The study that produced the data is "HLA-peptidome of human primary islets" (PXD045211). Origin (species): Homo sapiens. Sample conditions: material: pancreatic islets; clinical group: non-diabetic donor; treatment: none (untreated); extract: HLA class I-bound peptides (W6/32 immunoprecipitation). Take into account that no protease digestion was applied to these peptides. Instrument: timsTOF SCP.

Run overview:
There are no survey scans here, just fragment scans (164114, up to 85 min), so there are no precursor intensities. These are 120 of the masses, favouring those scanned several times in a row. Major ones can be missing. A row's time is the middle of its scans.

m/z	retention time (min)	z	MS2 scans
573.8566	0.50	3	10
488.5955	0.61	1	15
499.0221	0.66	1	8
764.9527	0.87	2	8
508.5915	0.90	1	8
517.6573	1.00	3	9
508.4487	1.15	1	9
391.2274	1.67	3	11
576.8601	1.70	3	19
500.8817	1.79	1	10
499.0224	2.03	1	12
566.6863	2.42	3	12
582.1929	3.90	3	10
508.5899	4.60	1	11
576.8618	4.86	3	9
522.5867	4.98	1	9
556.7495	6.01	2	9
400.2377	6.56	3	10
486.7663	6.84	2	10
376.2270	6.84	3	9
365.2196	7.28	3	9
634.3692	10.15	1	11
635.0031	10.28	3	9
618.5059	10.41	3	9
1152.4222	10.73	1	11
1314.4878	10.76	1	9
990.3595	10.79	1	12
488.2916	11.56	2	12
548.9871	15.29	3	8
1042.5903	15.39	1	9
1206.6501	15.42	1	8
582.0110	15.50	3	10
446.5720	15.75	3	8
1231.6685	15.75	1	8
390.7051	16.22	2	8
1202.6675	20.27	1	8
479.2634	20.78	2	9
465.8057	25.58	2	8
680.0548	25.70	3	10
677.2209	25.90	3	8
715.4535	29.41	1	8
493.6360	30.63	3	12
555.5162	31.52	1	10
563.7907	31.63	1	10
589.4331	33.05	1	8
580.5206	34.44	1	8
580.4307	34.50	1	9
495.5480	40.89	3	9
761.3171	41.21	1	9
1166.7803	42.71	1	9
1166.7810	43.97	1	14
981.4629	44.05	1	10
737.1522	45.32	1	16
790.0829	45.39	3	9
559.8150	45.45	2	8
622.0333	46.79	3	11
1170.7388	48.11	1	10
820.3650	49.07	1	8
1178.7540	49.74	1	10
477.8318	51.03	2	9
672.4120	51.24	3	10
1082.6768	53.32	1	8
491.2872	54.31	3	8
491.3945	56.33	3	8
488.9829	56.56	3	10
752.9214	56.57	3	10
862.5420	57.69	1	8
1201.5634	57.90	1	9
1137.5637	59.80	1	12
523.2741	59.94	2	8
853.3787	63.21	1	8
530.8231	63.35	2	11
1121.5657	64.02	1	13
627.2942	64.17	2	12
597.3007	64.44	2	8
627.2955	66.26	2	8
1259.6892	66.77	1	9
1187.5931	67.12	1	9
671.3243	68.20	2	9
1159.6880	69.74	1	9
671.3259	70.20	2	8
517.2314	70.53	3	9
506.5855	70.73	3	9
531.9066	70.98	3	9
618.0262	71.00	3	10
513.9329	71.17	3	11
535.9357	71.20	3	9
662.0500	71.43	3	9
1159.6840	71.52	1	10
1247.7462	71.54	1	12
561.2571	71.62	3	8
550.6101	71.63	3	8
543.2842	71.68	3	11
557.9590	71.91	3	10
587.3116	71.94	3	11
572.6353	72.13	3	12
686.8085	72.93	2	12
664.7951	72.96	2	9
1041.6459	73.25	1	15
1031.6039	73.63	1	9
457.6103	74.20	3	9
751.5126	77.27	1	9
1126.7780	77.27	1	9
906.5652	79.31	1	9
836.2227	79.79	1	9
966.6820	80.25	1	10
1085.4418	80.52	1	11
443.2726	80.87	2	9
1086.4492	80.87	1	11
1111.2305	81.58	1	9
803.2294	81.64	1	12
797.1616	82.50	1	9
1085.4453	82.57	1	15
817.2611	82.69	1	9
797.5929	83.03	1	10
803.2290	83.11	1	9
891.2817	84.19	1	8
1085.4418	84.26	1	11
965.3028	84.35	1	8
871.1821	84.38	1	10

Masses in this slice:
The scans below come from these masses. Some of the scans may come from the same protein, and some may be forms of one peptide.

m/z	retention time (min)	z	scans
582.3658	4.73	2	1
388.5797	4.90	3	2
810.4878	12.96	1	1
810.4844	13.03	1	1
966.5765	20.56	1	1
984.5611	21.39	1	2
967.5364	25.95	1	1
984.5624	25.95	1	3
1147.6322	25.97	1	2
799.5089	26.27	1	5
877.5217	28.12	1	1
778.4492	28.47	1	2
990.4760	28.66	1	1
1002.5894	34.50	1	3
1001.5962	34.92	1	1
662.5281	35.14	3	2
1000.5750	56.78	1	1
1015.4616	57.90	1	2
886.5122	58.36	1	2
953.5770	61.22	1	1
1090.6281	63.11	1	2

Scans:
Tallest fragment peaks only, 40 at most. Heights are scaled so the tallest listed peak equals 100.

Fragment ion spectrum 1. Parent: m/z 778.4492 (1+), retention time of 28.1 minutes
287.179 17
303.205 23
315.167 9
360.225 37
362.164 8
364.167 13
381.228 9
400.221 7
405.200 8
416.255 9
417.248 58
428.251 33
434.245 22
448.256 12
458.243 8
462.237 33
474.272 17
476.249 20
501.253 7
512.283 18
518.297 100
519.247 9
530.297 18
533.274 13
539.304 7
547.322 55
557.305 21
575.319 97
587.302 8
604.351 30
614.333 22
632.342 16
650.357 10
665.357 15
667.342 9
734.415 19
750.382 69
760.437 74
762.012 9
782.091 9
Proposed peptide: IFTGGVGK, 99%
Protein: Choline/ethanolaminephosphotransferase 1 (CEPT1, Q9Y6K0)
Fragment ions:
* 303.21 = y3
* 360.23 = y4
* 417.25 = y5
* 518.30 = y6
* 665.36 = y7
* 476.25 = b5
* 575.32 = b6
* 632.34 = b7
* 400.22 = y5-NH3
* 458.24 = b5-H2O
* 557.31 = b6-H2O
* 614.33 = b7-H2O
* 448.26 = a5
* 547.32 = a6
* 604.35 = a7
* 760.44 = parent-H2O
* 315.17 = TGGV internal

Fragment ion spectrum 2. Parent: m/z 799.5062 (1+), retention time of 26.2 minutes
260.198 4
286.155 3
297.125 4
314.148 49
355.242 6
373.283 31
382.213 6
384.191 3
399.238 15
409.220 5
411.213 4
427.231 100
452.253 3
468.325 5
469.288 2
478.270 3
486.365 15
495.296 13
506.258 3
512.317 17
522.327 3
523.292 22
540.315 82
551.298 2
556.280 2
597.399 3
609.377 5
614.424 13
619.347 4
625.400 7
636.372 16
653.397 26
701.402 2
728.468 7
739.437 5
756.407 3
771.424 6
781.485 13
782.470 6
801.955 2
Proposed peptide: NAQIILK, 80% / QGQLLIK, 10%
Fragment ions for the leading candidate:
* 260.20 = y2
* 373.28 = y3
* 486.37 = y4
* 614.42 = y5
* 314.15 = b3
* 427.23 = b4
* 540.32 = b5
* 653.40 = b6
* 597.40 = y5-NH3
* 409.22 = b4-H2O
* 523.29 = b5-NH3
* 636.37 = b6-NH3
* 286.16 = a3
* 399.24 = a4
* 512.32 = a5
* 625.40 = a6
* 781.49 = parent-H2O
* 782.47 = parent-NH3
* 468.33 = QIIL internal

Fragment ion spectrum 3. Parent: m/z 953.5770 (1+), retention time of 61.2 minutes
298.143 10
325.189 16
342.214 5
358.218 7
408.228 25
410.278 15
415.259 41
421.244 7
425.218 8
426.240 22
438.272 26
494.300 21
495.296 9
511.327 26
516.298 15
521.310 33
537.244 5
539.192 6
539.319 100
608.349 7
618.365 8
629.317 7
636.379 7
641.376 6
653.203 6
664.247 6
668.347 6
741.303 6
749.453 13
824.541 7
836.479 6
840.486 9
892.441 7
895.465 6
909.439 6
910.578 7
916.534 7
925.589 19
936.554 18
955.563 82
Proposed peptide: LPNLTPLSV, 99%
Protein: E3 ubiquitin-protein ligase TRIM32 (TRIM32, Q13049)
Fragment ions:
* 415.26 = y4
* 516.30 = y5
* 840.49 = y8
* 325.19 = b3
* 438.27 = b4
* 539.32 = b5
* 636.38 = b6
* 749.45 = b7
* 836.48 = b8
* 421.24 = b4-NH3
* 521.31 = b5-H2O
* 618.37 = b6-H2O
* 410.28 = a4
* 511.33 = a5
* 936.55 = parent-NH3
* 426.24 = PNLT internal

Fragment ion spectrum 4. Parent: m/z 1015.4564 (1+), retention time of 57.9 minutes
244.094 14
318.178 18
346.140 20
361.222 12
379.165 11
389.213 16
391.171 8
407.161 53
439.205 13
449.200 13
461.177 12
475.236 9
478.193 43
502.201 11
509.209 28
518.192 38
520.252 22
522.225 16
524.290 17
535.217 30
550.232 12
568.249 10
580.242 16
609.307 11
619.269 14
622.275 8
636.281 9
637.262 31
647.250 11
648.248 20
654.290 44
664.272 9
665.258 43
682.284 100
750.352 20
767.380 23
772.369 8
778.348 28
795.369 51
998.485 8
Proposed peptide: NEYAGFLMA, 99%
Protein: Anaphase-promoting complex subunit 1 (ANAPC1, Q9H1A4)
Fragment ions:
* 609.31 = y6
* 772.37 = y7
* 244.09 = b2
* 407.16 = b3
* 478.19 = b4
* 535.22 = b5
* 682.28 = b6
* 795.37 = b7
* 518.19 = b5-NH3
* 664.27 = b6-H2O
* 665.26 = b6-NH3
* 778.35 = b7-NH3
* 379.17 = a3
* 654.29 = a6
* 767.38 = a7
* 318.18 = GFL internal
* 389.21 = AGFL internal
* 439.21 = YAGF internal

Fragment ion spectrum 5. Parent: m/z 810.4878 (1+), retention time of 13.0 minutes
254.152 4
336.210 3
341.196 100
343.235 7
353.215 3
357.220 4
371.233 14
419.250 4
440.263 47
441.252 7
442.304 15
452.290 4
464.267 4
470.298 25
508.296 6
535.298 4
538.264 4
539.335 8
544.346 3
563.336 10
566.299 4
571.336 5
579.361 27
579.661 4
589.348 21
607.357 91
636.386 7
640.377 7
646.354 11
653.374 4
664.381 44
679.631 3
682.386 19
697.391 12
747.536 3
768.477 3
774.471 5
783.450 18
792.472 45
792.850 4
Proposed peptide: LGTVVHGK, 99%
Protein: Mitochondrial carrier homolog 2 (MTCH2, Q9Y6C9)
Fragment ions:
* 341.20 = y3
* 440.26 = y4
* 539.34 = y5
* 640.38 = y6
* 697.39 = y7
* 371.23 = b4
* 470.30 = b5
* 607.36 = b6
* 664.38 = b7
* 353.22 = b4-H2O
* 452.29 = b5-H2O
* 589.35 = b6-H2O
* 646.35 = b7-H2O
* 343.24 = a4
* 442.30 = a5
* 579.36 = a6
* 636.39 = a7
* 792.47 = parent-H2O
* 336.21 = VVH internal
* 357.22 = GTVV internal

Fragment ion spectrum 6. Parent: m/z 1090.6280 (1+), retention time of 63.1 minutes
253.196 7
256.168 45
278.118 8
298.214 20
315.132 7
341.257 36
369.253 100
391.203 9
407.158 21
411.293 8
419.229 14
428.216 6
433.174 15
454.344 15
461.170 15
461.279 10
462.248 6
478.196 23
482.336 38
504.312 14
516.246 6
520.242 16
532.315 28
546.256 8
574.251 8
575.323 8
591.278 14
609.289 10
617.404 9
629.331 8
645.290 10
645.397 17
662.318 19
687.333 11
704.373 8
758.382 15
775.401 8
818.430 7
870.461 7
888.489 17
Proposed peptide: ALALIYNEAL, 99%
Protein: Protein S100-A6 (S100A6, P06703)
Fragment ions:
* 609.29 = y5
* 256.17 = b3
* 369.25 = b4
* 482.34 = b5
* 645.40 = b6
* 888.49 = b8
* 428.22 = y4-H2O
* 591.28 = y5-H2O
* 704.37 = y6-H2O
* 818.43 = y7-NH3
* 870.46 = b8-H2O
* 341.26 = a4
* 454.34 = a5
* 617.40 = a6
* 278.12 = YN internal
* 298.21 = LAL internal
* 315.13 = NEA internal
* 391.20 = IYN internal
* 407.16 = YNE internal
* 411.29 = LALI internal
* 461.28 = ALIY internal
* 478.20 = YNEA internal
* 520.24 = IYNE internal

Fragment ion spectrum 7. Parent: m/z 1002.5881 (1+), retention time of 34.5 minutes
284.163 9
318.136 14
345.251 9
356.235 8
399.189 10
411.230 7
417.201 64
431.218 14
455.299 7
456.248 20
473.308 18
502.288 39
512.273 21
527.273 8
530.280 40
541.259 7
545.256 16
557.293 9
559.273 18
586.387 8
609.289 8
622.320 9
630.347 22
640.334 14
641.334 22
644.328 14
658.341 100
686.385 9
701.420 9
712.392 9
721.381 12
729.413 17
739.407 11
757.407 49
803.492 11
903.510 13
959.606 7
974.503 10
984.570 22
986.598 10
Proposed peptide: VTTDIQVKV, 99%
Protein: Transcription elongation factor SPT5 (SUPT5H, O00267)
Fragment ions:
* 345.25 = y3
* 473.31 = y4
* 586.39 = y5
* 701.42 = y6
* 903.51 = y8
* 417.20 = b4
* 530.28 = b5
* 658.34 = b6
* 757.41 = b7
* 455.30 = y4-H2O
* 399.19 = b4-H2O
* 512.27 = b5-H2O
* 640.33 = b6-H2O
* 739.41 = b7-H2O
* 502.29 = a5
* 630.35 = a6
* 729.41 = a7
* 984.57 = parent-H2O
* 356.24 = QVK internal
* 431.22 = TTDI internal
* 456.25 = DIQV internal

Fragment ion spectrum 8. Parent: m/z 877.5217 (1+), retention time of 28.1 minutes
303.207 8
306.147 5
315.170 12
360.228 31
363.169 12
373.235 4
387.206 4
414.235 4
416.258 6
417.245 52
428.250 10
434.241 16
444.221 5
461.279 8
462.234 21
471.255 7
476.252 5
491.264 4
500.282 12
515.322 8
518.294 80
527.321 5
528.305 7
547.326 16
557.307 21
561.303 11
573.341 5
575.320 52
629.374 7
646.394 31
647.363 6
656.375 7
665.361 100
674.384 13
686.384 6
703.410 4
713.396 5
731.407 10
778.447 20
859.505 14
Against scan 1, the neutral mass is about 99.07 Da heavier. Recurring here: scan 1's y3, y5 and y7. Moved by the same mass: scan 1's b5 to 575.32 (b6 here), b6 to 674.38 (b7 here), b7 to 731.41 (b8 here).
Proposed peptide: VIFTGGVGK, 99%
Protein: Choline/ethanolaminephosphotransferase 1 (CEPT1, Q9Y6K0)
Fragment ions:
* 303.21 = y3
* 417.25 = y5
* 665.36 = y7
* 778.45 = y8
* 360.23 = b3
* 461.28 = b4
* 518.29 = b5
* 575.32 = b6
* 674.38 = b7
* 731.41 = b8
* 500.28 = b5-H2O
* 557.31 = b6-H2O
* 656.38 = b7-H2O
* 713.40 = b8-H2O
* 547.33 = a6
* 646.39 = a7
* 703.41 = a8
* 859.51 = parent-H2O
* 306.15 = FTG internal
* 315.17 = TGGV internal
* 363.17 = FTGG internal

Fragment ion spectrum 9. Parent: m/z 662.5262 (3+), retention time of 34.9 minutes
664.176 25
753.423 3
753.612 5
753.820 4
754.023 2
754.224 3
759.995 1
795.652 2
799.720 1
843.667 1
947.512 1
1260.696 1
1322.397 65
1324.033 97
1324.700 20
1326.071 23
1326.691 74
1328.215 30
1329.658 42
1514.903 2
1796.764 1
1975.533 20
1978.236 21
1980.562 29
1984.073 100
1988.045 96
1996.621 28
Proposed peptide: not identified

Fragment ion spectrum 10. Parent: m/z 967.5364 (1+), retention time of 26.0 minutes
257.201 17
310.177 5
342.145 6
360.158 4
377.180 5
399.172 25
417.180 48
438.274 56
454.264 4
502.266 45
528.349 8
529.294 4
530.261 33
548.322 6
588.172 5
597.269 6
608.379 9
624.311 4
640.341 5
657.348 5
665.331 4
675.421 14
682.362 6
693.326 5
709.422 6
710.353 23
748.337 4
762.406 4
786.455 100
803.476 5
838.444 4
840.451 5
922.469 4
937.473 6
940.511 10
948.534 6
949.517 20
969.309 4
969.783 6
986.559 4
Proposed peptide: [Gln->pyro-Glu]-QFTGIKKY, 99%
Protein: ATP synthase F(0) complex subunit k, mitochondrial (ATP5MK, Q96IX5)
Fragment ions:
* 310.18 = y2
* 438.27 = y3
* 608.38 = y5
* 709.42 = y6
* 360.16 = b3
* 417.18 = b4
* 530.26 = b5
* 786.46 = b7
* 399.17 = b4-H2O
* 640.34 = b6-H2O
* 502.27 = a5
* 949.52 = parent-H2O
* 257.20 = KK internal

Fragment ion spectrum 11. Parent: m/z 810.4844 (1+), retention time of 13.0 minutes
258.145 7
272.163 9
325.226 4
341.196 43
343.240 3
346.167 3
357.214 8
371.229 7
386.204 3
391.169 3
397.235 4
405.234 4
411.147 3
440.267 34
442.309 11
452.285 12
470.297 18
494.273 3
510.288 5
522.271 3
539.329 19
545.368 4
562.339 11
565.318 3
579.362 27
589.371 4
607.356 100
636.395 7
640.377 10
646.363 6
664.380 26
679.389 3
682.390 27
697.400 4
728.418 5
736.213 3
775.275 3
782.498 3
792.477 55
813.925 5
The same precursor as scan 5 and at about the same time. Shared peaks include that scan's b5, b6, b7, y3, y4, y5, y6 and y7.
Proposed peptide: LGTVVHGK, 98%
Protein: Mitochondrial carrier homolog 2 (MTCH2, Q9Y6C9)
Fragment ions:
* 341.20 = y3
* 440.27 = y4
* 539.33 = y5
* 640.38 = y6
* 697.40 = y7
* 272.16 = b3
* 371.23 = b4
* 470.30 = b5
* 607.36 = b6
* 664.38 = b7
* 679.39 = y7-H2O
* 452.29 = b5-H2O
* 646.36 = b7-H2O
* 343.24 = a4
* 442.31 = a5
* 579.36 = a6
* 792.48 = parent-H2O
* 258.15 = GTV internal
* 357.21 = GTVV internal

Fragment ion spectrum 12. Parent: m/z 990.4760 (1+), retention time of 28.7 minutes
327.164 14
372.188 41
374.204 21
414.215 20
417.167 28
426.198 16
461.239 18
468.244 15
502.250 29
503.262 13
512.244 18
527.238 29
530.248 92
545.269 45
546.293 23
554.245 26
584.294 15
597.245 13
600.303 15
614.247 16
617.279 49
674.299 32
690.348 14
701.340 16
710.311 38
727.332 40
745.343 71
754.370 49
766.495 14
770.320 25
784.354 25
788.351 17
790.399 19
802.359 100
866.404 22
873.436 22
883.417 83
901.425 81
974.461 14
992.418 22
Proposed peptide: AETDLSQGVA, 99%
Protein: Extended synaptotagmin-1 (ESYT1, Q9BSJ8)
Fragment ions:
* 374.20 = y4
* 461.24 = y5
* 790.40 = y8
* 417.17 = b4
* 530.25 = b5
* 617.28 = b6
* 745.34 = b7
* 802.36 = b8
* 901.43 = b9
* 512.24 = b5-H2O
* 727.33 = b7-H2O
* 784.35 = b8-H2O
* 883.42 = b9-H2O
* 502.25 = a5
* 873.44 = a9
* 372.19 = SQGV internal
* 503.26 = a5 13C

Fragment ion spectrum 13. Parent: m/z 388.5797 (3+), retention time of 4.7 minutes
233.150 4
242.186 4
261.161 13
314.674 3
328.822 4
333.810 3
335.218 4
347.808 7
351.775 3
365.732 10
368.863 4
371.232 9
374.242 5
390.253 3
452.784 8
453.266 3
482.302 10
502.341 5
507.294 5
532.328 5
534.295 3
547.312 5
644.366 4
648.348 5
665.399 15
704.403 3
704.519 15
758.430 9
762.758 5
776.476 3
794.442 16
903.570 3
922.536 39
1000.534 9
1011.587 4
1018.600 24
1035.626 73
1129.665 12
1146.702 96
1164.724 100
Proposed peptide: KLKEYLKNK, 99%
Protein: Vacuolar protein sorting-associated protein 4B (VPS4B, O75351)
Fragment ions:
* 261.16 = y2
* 502.34 = y4
* 665.40 = y5
* 794.44 = y6
* 922.54 = y7
* 1035.63 = y8
* 242.19 = b2
* 903.57 = b7
* 453.27 = y7-NH3²⁺
* 1018.60 = y8-NH3
* 482.30 = b4-NH3
* 371.23 = LKE internal
* 534.30 = LKEY internal

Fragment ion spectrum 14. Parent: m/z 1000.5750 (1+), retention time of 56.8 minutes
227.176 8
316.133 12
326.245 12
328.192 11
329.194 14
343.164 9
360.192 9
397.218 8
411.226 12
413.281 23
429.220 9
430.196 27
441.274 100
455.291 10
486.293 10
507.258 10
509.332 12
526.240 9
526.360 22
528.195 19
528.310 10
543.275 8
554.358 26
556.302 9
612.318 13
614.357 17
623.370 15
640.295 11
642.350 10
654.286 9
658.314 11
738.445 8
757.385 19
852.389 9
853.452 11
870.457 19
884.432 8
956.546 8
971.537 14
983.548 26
Proposed peptide: ILVDISNNL, 98%
Protein: Metalloreductase STEAP4 (STEAP4, Q687X5)
Fragment ions:
* 360.19 = y3
* 227.18 = b2
* 326.25 = b3
* 441.27 = b4
* 554.36 = b5
* 430.20 = y4-NH3
* 543.28 = y5-NH3
* 658.31 = y6-NH3
* 757.39 = y7-NH3
* 870.46 = y8-NH3
* 413.28 = a4
* 526.36 = a5
* 983.55 = parent-NH3
* 328.19 = LVD internal

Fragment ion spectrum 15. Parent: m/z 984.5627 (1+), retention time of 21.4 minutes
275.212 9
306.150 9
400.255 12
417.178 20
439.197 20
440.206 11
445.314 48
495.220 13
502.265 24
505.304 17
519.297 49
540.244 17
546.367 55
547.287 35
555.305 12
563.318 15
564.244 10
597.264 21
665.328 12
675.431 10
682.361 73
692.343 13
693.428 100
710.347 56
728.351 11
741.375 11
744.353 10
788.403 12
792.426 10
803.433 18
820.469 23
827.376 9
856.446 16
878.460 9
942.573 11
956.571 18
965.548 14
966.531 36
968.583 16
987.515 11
Proposed peptide: YQFTGIKK, 99%
Protein: ATP synthase F(0) complex subunit k, mitochondrial (ATP5MK, Q96IX5)
Fragment ions:
* 275.21 = y2
* 445.31 = y4
* 546.37 = y5
* 693.43 = y6
* 439.20 = b3
* 540.24 = b4
* 597.26 = b5
* 710.35 = b6
* 675.43 = y6-H2O
* 692.34 = b6-H2O
* 682.36 = a6
* 966.53 = parent-H2O
* 400.26 = TGIK internal
* 440.21 = b3 13C

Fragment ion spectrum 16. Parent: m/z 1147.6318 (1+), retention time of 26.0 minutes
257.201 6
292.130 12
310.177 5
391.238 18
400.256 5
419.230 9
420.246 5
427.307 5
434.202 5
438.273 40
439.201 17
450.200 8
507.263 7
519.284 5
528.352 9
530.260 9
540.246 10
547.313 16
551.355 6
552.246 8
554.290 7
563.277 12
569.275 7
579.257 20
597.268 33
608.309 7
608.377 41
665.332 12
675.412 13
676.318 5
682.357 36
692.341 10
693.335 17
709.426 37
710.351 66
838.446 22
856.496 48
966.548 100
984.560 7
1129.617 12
Relative to scan 15, this peptide measures about 163.07 Da heavier. Recurring here: that scan's b3, b4, b5 and b6. Moved by the same mass: that scan's y2 to 438.27 (y3 here), y4 to 608.38 (y5 here), y5 to 709.43 (y6 here), y6 to 856.50 (y7 here).
Proposed peptide: YQFTGIKKY, 99%
Protein: ATP synthase F(0) complex subunit k, mitochondrial (ATP5MK, Q96IX5)
Fragment ions:
* 310.18 = y2
* 438.27 = y3
* 551.36 = y4
* 608.38 = y5
* 709.43 = y6
* 856.50 = y7
* 984.56 = y8
* 292.13 = b2
* 439.20 = b3
* 540.25 = b4
* 597.27 = b5
* 710.35 = b6
* 838.45 = b7
* 966.55 = b8
* 579.26 = b5-H2O
* 692.34 = b6-H2O
* 693.34 = b6-NH3
* 569.28 = a5
* 682.36 = a6
* 1129.62 = parent-H2O
* 257.20 = KK internal
* 400.26 = TGIK internal
* 419.23 = FTGI internal
* 427.31 = GIKK internal
* 434.20 = QFTG internal

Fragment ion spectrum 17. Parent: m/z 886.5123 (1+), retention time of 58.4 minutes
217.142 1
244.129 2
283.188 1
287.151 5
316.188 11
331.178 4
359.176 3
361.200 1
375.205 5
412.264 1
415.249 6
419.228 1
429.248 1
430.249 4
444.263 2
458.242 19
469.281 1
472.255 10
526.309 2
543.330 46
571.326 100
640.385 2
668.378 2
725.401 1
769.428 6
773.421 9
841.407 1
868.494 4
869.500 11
Proposed peptide: LPFGGVPTV, 90% / VFAPGVPVT, 5%
Protein: Mechanosensitive cation channel TMEM63B (TMEM63B, Q5T3F8)
Fragment ions for the leading candidate:
* 316.19 = y3
* 773.42 = y8
* 472.26 = b5
* 571.33 = b6
* 668.38 = b7
* 769.43 = b8
* 444.26 = a5
* 543.33 = a6
* 640.39 = a7
* 868.49 = parent-H2O
* 359.18 = PFGG internal
* 458.24 = PFGGV internal

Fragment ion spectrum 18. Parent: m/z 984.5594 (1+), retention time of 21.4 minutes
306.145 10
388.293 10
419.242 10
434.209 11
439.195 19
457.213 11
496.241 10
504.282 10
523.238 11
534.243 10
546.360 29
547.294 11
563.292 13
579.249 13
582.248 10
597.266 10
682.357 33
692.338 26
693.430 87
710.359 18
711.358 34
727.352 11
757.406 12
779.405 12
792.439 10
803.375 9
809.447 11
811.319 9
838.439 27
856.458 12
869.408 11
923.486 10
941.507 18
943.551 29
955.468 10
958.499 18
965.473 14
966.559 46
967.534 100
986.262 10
The same precursor as scan 15 and at about the same time. Recurring here: scan 15's b3, b5, b6, y5 and y6.
Proposed peptide: YQFTGIKK, 99%
Protein: ATP synthase F(0) complex subunit k, mitochondrial (ATP5MK, Q96IX5)
Fragment ions:
* 388.29 = y3
* 546.36 = y5
* 693.43 = y6
* 439.20 = b3
* 597.27 = b5
* 710.36 = b6
* 838.44 = b7
* 579.25 = b5-H2O
* 692.34 = b6-H2O
* 682.36 = a6
* 966.56 = parent-H2O
* 967.53 = parent-NH3
* 306.15 = FTG internal
* 434.21 = QFTG internal

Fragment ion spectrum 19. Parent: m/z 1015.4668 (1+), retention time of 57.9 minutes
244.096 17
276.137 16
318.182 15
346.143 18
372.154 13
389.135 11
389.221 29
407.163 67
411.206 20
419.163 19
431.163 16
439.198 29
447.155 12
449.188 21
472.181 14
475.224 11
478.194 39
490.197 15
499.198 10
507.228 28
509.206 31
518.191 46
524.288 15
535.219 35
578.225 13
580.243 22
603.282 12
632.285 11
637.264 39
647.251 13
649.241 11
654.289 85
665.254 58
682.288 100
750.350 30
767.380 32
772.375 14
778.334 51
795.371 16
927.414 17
The same precursor as scan 4 and at about the same time. Shared peaks include scan 4's b2, b3, b4, b5, b6, b7 and y7.
Proposed peptide: NEYAGFLMA, 99%
Protein: Anaphase-promoting complex subunit 1 (ANAPC1, Q9H1A4)
Fragment ions:
* 772.38 = y7
* 244.10 = b2
* 407.16 = b3
* 478.19 = b4
* 535.22 = b5
* 682.29 = b6
* 795.37 = b7
* 518.19 = b5-NH3
* 665.25 = b6-NH3
* 778.33 = b7-NH3
* 507.23 = a5
* 654.29 = a6
* 767.38 = a7
* 276.14 = AGF internal
* 318.18 = GFL internal
* 389.22 = AGFL internal
* 439.20 = YAGF internal

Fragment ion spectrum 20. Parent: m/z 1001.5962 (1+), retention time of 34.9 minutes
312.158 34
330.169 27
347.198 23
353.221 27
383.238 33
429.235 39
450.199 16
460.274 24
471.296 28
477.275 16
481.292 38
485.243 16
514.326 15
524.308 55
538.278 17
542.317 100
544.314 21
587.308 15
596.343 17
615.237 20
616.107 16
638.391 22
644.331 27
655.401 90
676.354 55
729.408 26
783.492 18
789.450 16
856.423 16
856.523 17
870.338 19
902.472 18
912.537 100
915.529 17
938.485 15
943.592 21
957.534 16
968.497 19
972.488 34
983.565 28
Proposed peptide: VILSEIKEA, 90% / LVTDLLQIS, 5%
Protein: Ribosome quality control complex subunit TCF25 (TCF25, Q9BQ70)
Fragment ions for the leading candidate:
* 347.20 = y3
* 460.27 = y4
* 676.35 = y6
* 789.45 = y7
* 542.32 = b5
* 655.40 = b6
* 783.49 = b7
* 912.54 = b8
* 524.31 = b5-H2O
* 514.33 = a5
* 983.57 = parent-H2O
* 312.16 = LSE-H2O internal
* 330.17 = LSE internal

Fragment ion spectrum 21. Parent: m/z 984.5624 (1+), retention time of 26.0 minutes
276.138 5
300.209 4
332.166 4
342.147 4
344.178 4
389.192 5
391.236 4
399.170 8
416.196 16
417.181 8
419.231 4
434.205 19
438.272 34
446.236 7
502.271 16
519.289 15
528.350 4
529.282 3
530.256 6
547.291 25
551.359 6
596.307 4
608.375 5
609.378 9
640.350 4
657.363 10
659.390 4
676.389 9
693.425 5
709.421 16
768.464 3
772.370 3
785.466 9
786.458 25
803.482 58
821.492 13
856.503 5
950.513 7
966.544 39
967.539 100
Relative to scan 10, this peptide measures about 17.03 Da heavier. Recurring here: that scan's y3, y5 and y6. Shifted by that mass: scan 10's b4 to 434.21, b5 to 547.29, b7 to 803.48.
Proposed peptide: QFTGIKKY, 99%
Protein: ATP synthase F(0) complex subunit k, mitochondrial (ATP5MK, Q96IX5)
Fragment ions:
* 438.27 = y3
* 551.36 = y4
* 608.38 = y5
* 709.42 = y6
* 856.50 = y7
* 276.14 = b2
* 434.21 = b4
* 547.29 = b5
* 803.48 = b7
* 416.20 = b4-H2O
* 417.18 = b4-NH3
* 529.28 = b5-H2O
* 530.26 = b5-NH3
* 657.36 = b6-H2O
* 785.47 = b7-H2O
* 786.46 = b7-NH3
* 519.29 = a5
* 966.54 = parent-H2O
* 967.54 = parent-NH3
* 419.23 = FTGI internal

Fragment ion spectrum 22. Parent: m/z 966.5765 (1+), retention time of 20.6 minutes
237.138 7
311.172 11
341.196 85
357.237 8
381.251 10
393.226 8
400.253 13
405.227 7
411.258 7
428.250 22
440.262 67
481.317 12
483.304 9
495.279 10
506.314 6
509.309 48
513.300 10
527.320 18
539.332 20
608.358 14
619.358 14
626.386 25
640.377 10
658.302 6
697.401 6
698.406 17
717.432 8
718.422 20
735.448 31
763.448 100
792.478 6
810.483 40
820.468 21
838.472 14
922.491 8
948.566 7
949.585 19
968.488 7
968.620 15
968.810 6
Relative to scan 5, this peptide measures about 156.09 Da heavier. Recurring here: scan 5's y3, y4, y5, y6 and y7. Moved by the same mass: that scan's b4 to 527.32 (b6 here), b5 to 626.39 (b7 here), b6 to 763.45 (b8 here), b7 to 820.47 (b9 here).
Proposed peptide: GVLGTVVHGK, 99%
Protein: Mitochondrial carrier homolog 2 (MTCH2, Q9Y6C9)
Fragment ions:
* 341.20 = y3
* 440.26 = y4
* 539.33 = y5
* 640.38 = y6
* 697.40 = y7
* 810.48 = y8
* 428.25 = b5
* 527.32 = b6
* 626.39 = b7
* 763.45 = b8
* 820.47 = b9
* 792.48 = y8-H2O
* 509.31 = b6-H2O
* 400.25 = a5
* 735.45 = a8
* 948.57 = parent-H2O
* 237.14 = VH internal
* 393.23 = VVHG internal

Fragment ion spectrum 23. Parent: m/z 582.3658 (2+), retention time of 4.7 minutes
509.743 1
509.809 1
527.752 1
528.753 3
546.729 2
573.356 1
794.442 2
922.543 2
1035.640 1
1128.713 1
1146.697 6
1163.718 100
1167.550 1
The same neutral mass as scan 13, at another charge and at about the same time. Shared peaks include scan 13's y6, y7 and y8.
Proposed peptide: KLKEYLKNK, 90%
Protein: Vacuolar protein sorting-associated protein 4B (VPS4B, O75351)
Fragment ions:
* 794.44 = y6
* 922.54 = y7
* 1035.64 = y8
* 509.81 = y8-NH3²⁺
* 573.36 = parent-H2O²⁺
* 1163.72 = parent

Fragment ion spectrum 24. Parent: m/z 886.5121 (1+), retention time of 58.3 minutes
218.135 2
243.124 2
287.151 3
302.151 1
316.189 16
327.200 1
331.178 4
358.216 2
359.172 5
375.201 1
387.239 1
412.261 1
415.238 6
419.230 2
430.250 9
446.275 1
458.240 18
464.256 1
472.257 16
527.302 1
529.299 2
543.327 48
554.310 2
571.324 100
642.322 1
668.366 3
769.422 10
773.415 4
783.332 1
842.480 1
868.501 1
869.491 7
Same precursor as scan 17 and at about the same time. Shared peaks include that scan's b5, b6, b7, b8, y3 and y8.
Proposed peptide: LPFGGVPTV, 99%
Protein: Mechanosensitive cation channel TMEM63B (TMEM63B, Q5T3F8)
Fragment ions:
* 316.19 = y3
* 529.30 = y6
* 773.42 = y8
* 358.22 = b3
* 415.24 = b4
* 472.26 = b5
* 571.32 = b6
* 668.37 = b7
* 769.42 = b8
* 387.24 = a4
* 543.33 = a6
* 868.50 = parent-H2O
* 869.49 = parent-NH3
* 302.15 = PFG internal
* 359.17 = PFGG internal
* 458.24 = PFGGV internal

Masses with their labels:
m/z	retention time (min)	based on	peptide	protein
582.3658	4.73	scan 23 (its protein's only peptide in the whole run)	KLKEYLKNK	VPS4B (rests on one peptide)
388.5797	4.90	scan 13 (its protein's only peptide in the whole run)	KLKEYLKNK	VPS4B (rests on one peptide)
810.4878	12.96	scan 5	LGTVVHGK	MTCH2
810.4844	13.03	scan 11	LGTVVHGK	MTCH2
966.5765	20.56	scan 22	GVLGTVVHGK	MTCH2
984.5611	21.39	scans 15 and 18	YQFTGIKK	ATP5MK
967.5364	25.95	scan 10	[Gln->pyro-Glu]-QFTGIKKY	ATP5MK
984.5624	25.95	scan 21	QFTGIKKY	ATP5MK
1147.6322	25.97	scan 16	YQFTGIKKY	ATP5MK
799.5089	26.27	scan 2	NAQIILK (uncertain)	-
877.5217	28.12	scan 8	VIFTGGVGK	CEPT1
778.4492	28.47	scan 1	IFTGGVGK	CEPT1
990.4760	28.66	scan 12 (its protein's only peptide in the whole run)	AETDLSQGVA	ESYT1 (rests on one peptide)
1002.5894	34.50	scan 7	VTTDIQVKV	SUPT5H
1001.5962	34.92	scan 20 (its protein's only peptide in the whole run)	VILSEIKEA	TCF25 (rests on one peptide)
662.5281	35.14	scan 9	unknown	-
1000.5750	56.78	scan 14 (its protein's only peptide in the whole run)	ILVDISNNL	STEAP4 (rests on one peptide)
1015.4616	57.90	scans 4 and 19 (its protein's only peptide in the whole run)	NEYAGFLMA	ANAPC1 (rests on one peptide)
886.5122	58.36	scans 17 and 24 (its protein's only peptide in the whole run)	LPFGGVPTV	TMEM63B (rests on one peptide)
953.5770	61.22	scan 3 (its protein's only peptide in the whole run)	LPNLTPLSV	TRIM32 (rests on one peptide)
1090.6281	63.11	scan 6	ALALIYNEAL	S100A6

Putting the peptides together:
- Scans 1 and 8: 2 peptides of Choline/ethanolaminephosphotransferase 1 (CEPT1, Q9Y6K0). These scans cover residues 268-276 of its 416 residues.
- Scans 5, 11 and 22: 2 peptides of Mitochondrial carrier homolog 2 (MTCH2, Q9Y6C9). These scans cover residues 81-90 of its 303 residues.
- Scans 10, 15, 16, 18 and 21: 3 peptides of ATP synthase F(0) complex subunit k, mitochondrial (ATP5MK, Q96IX5). These scans cover residues 10-18 of its 58 residues.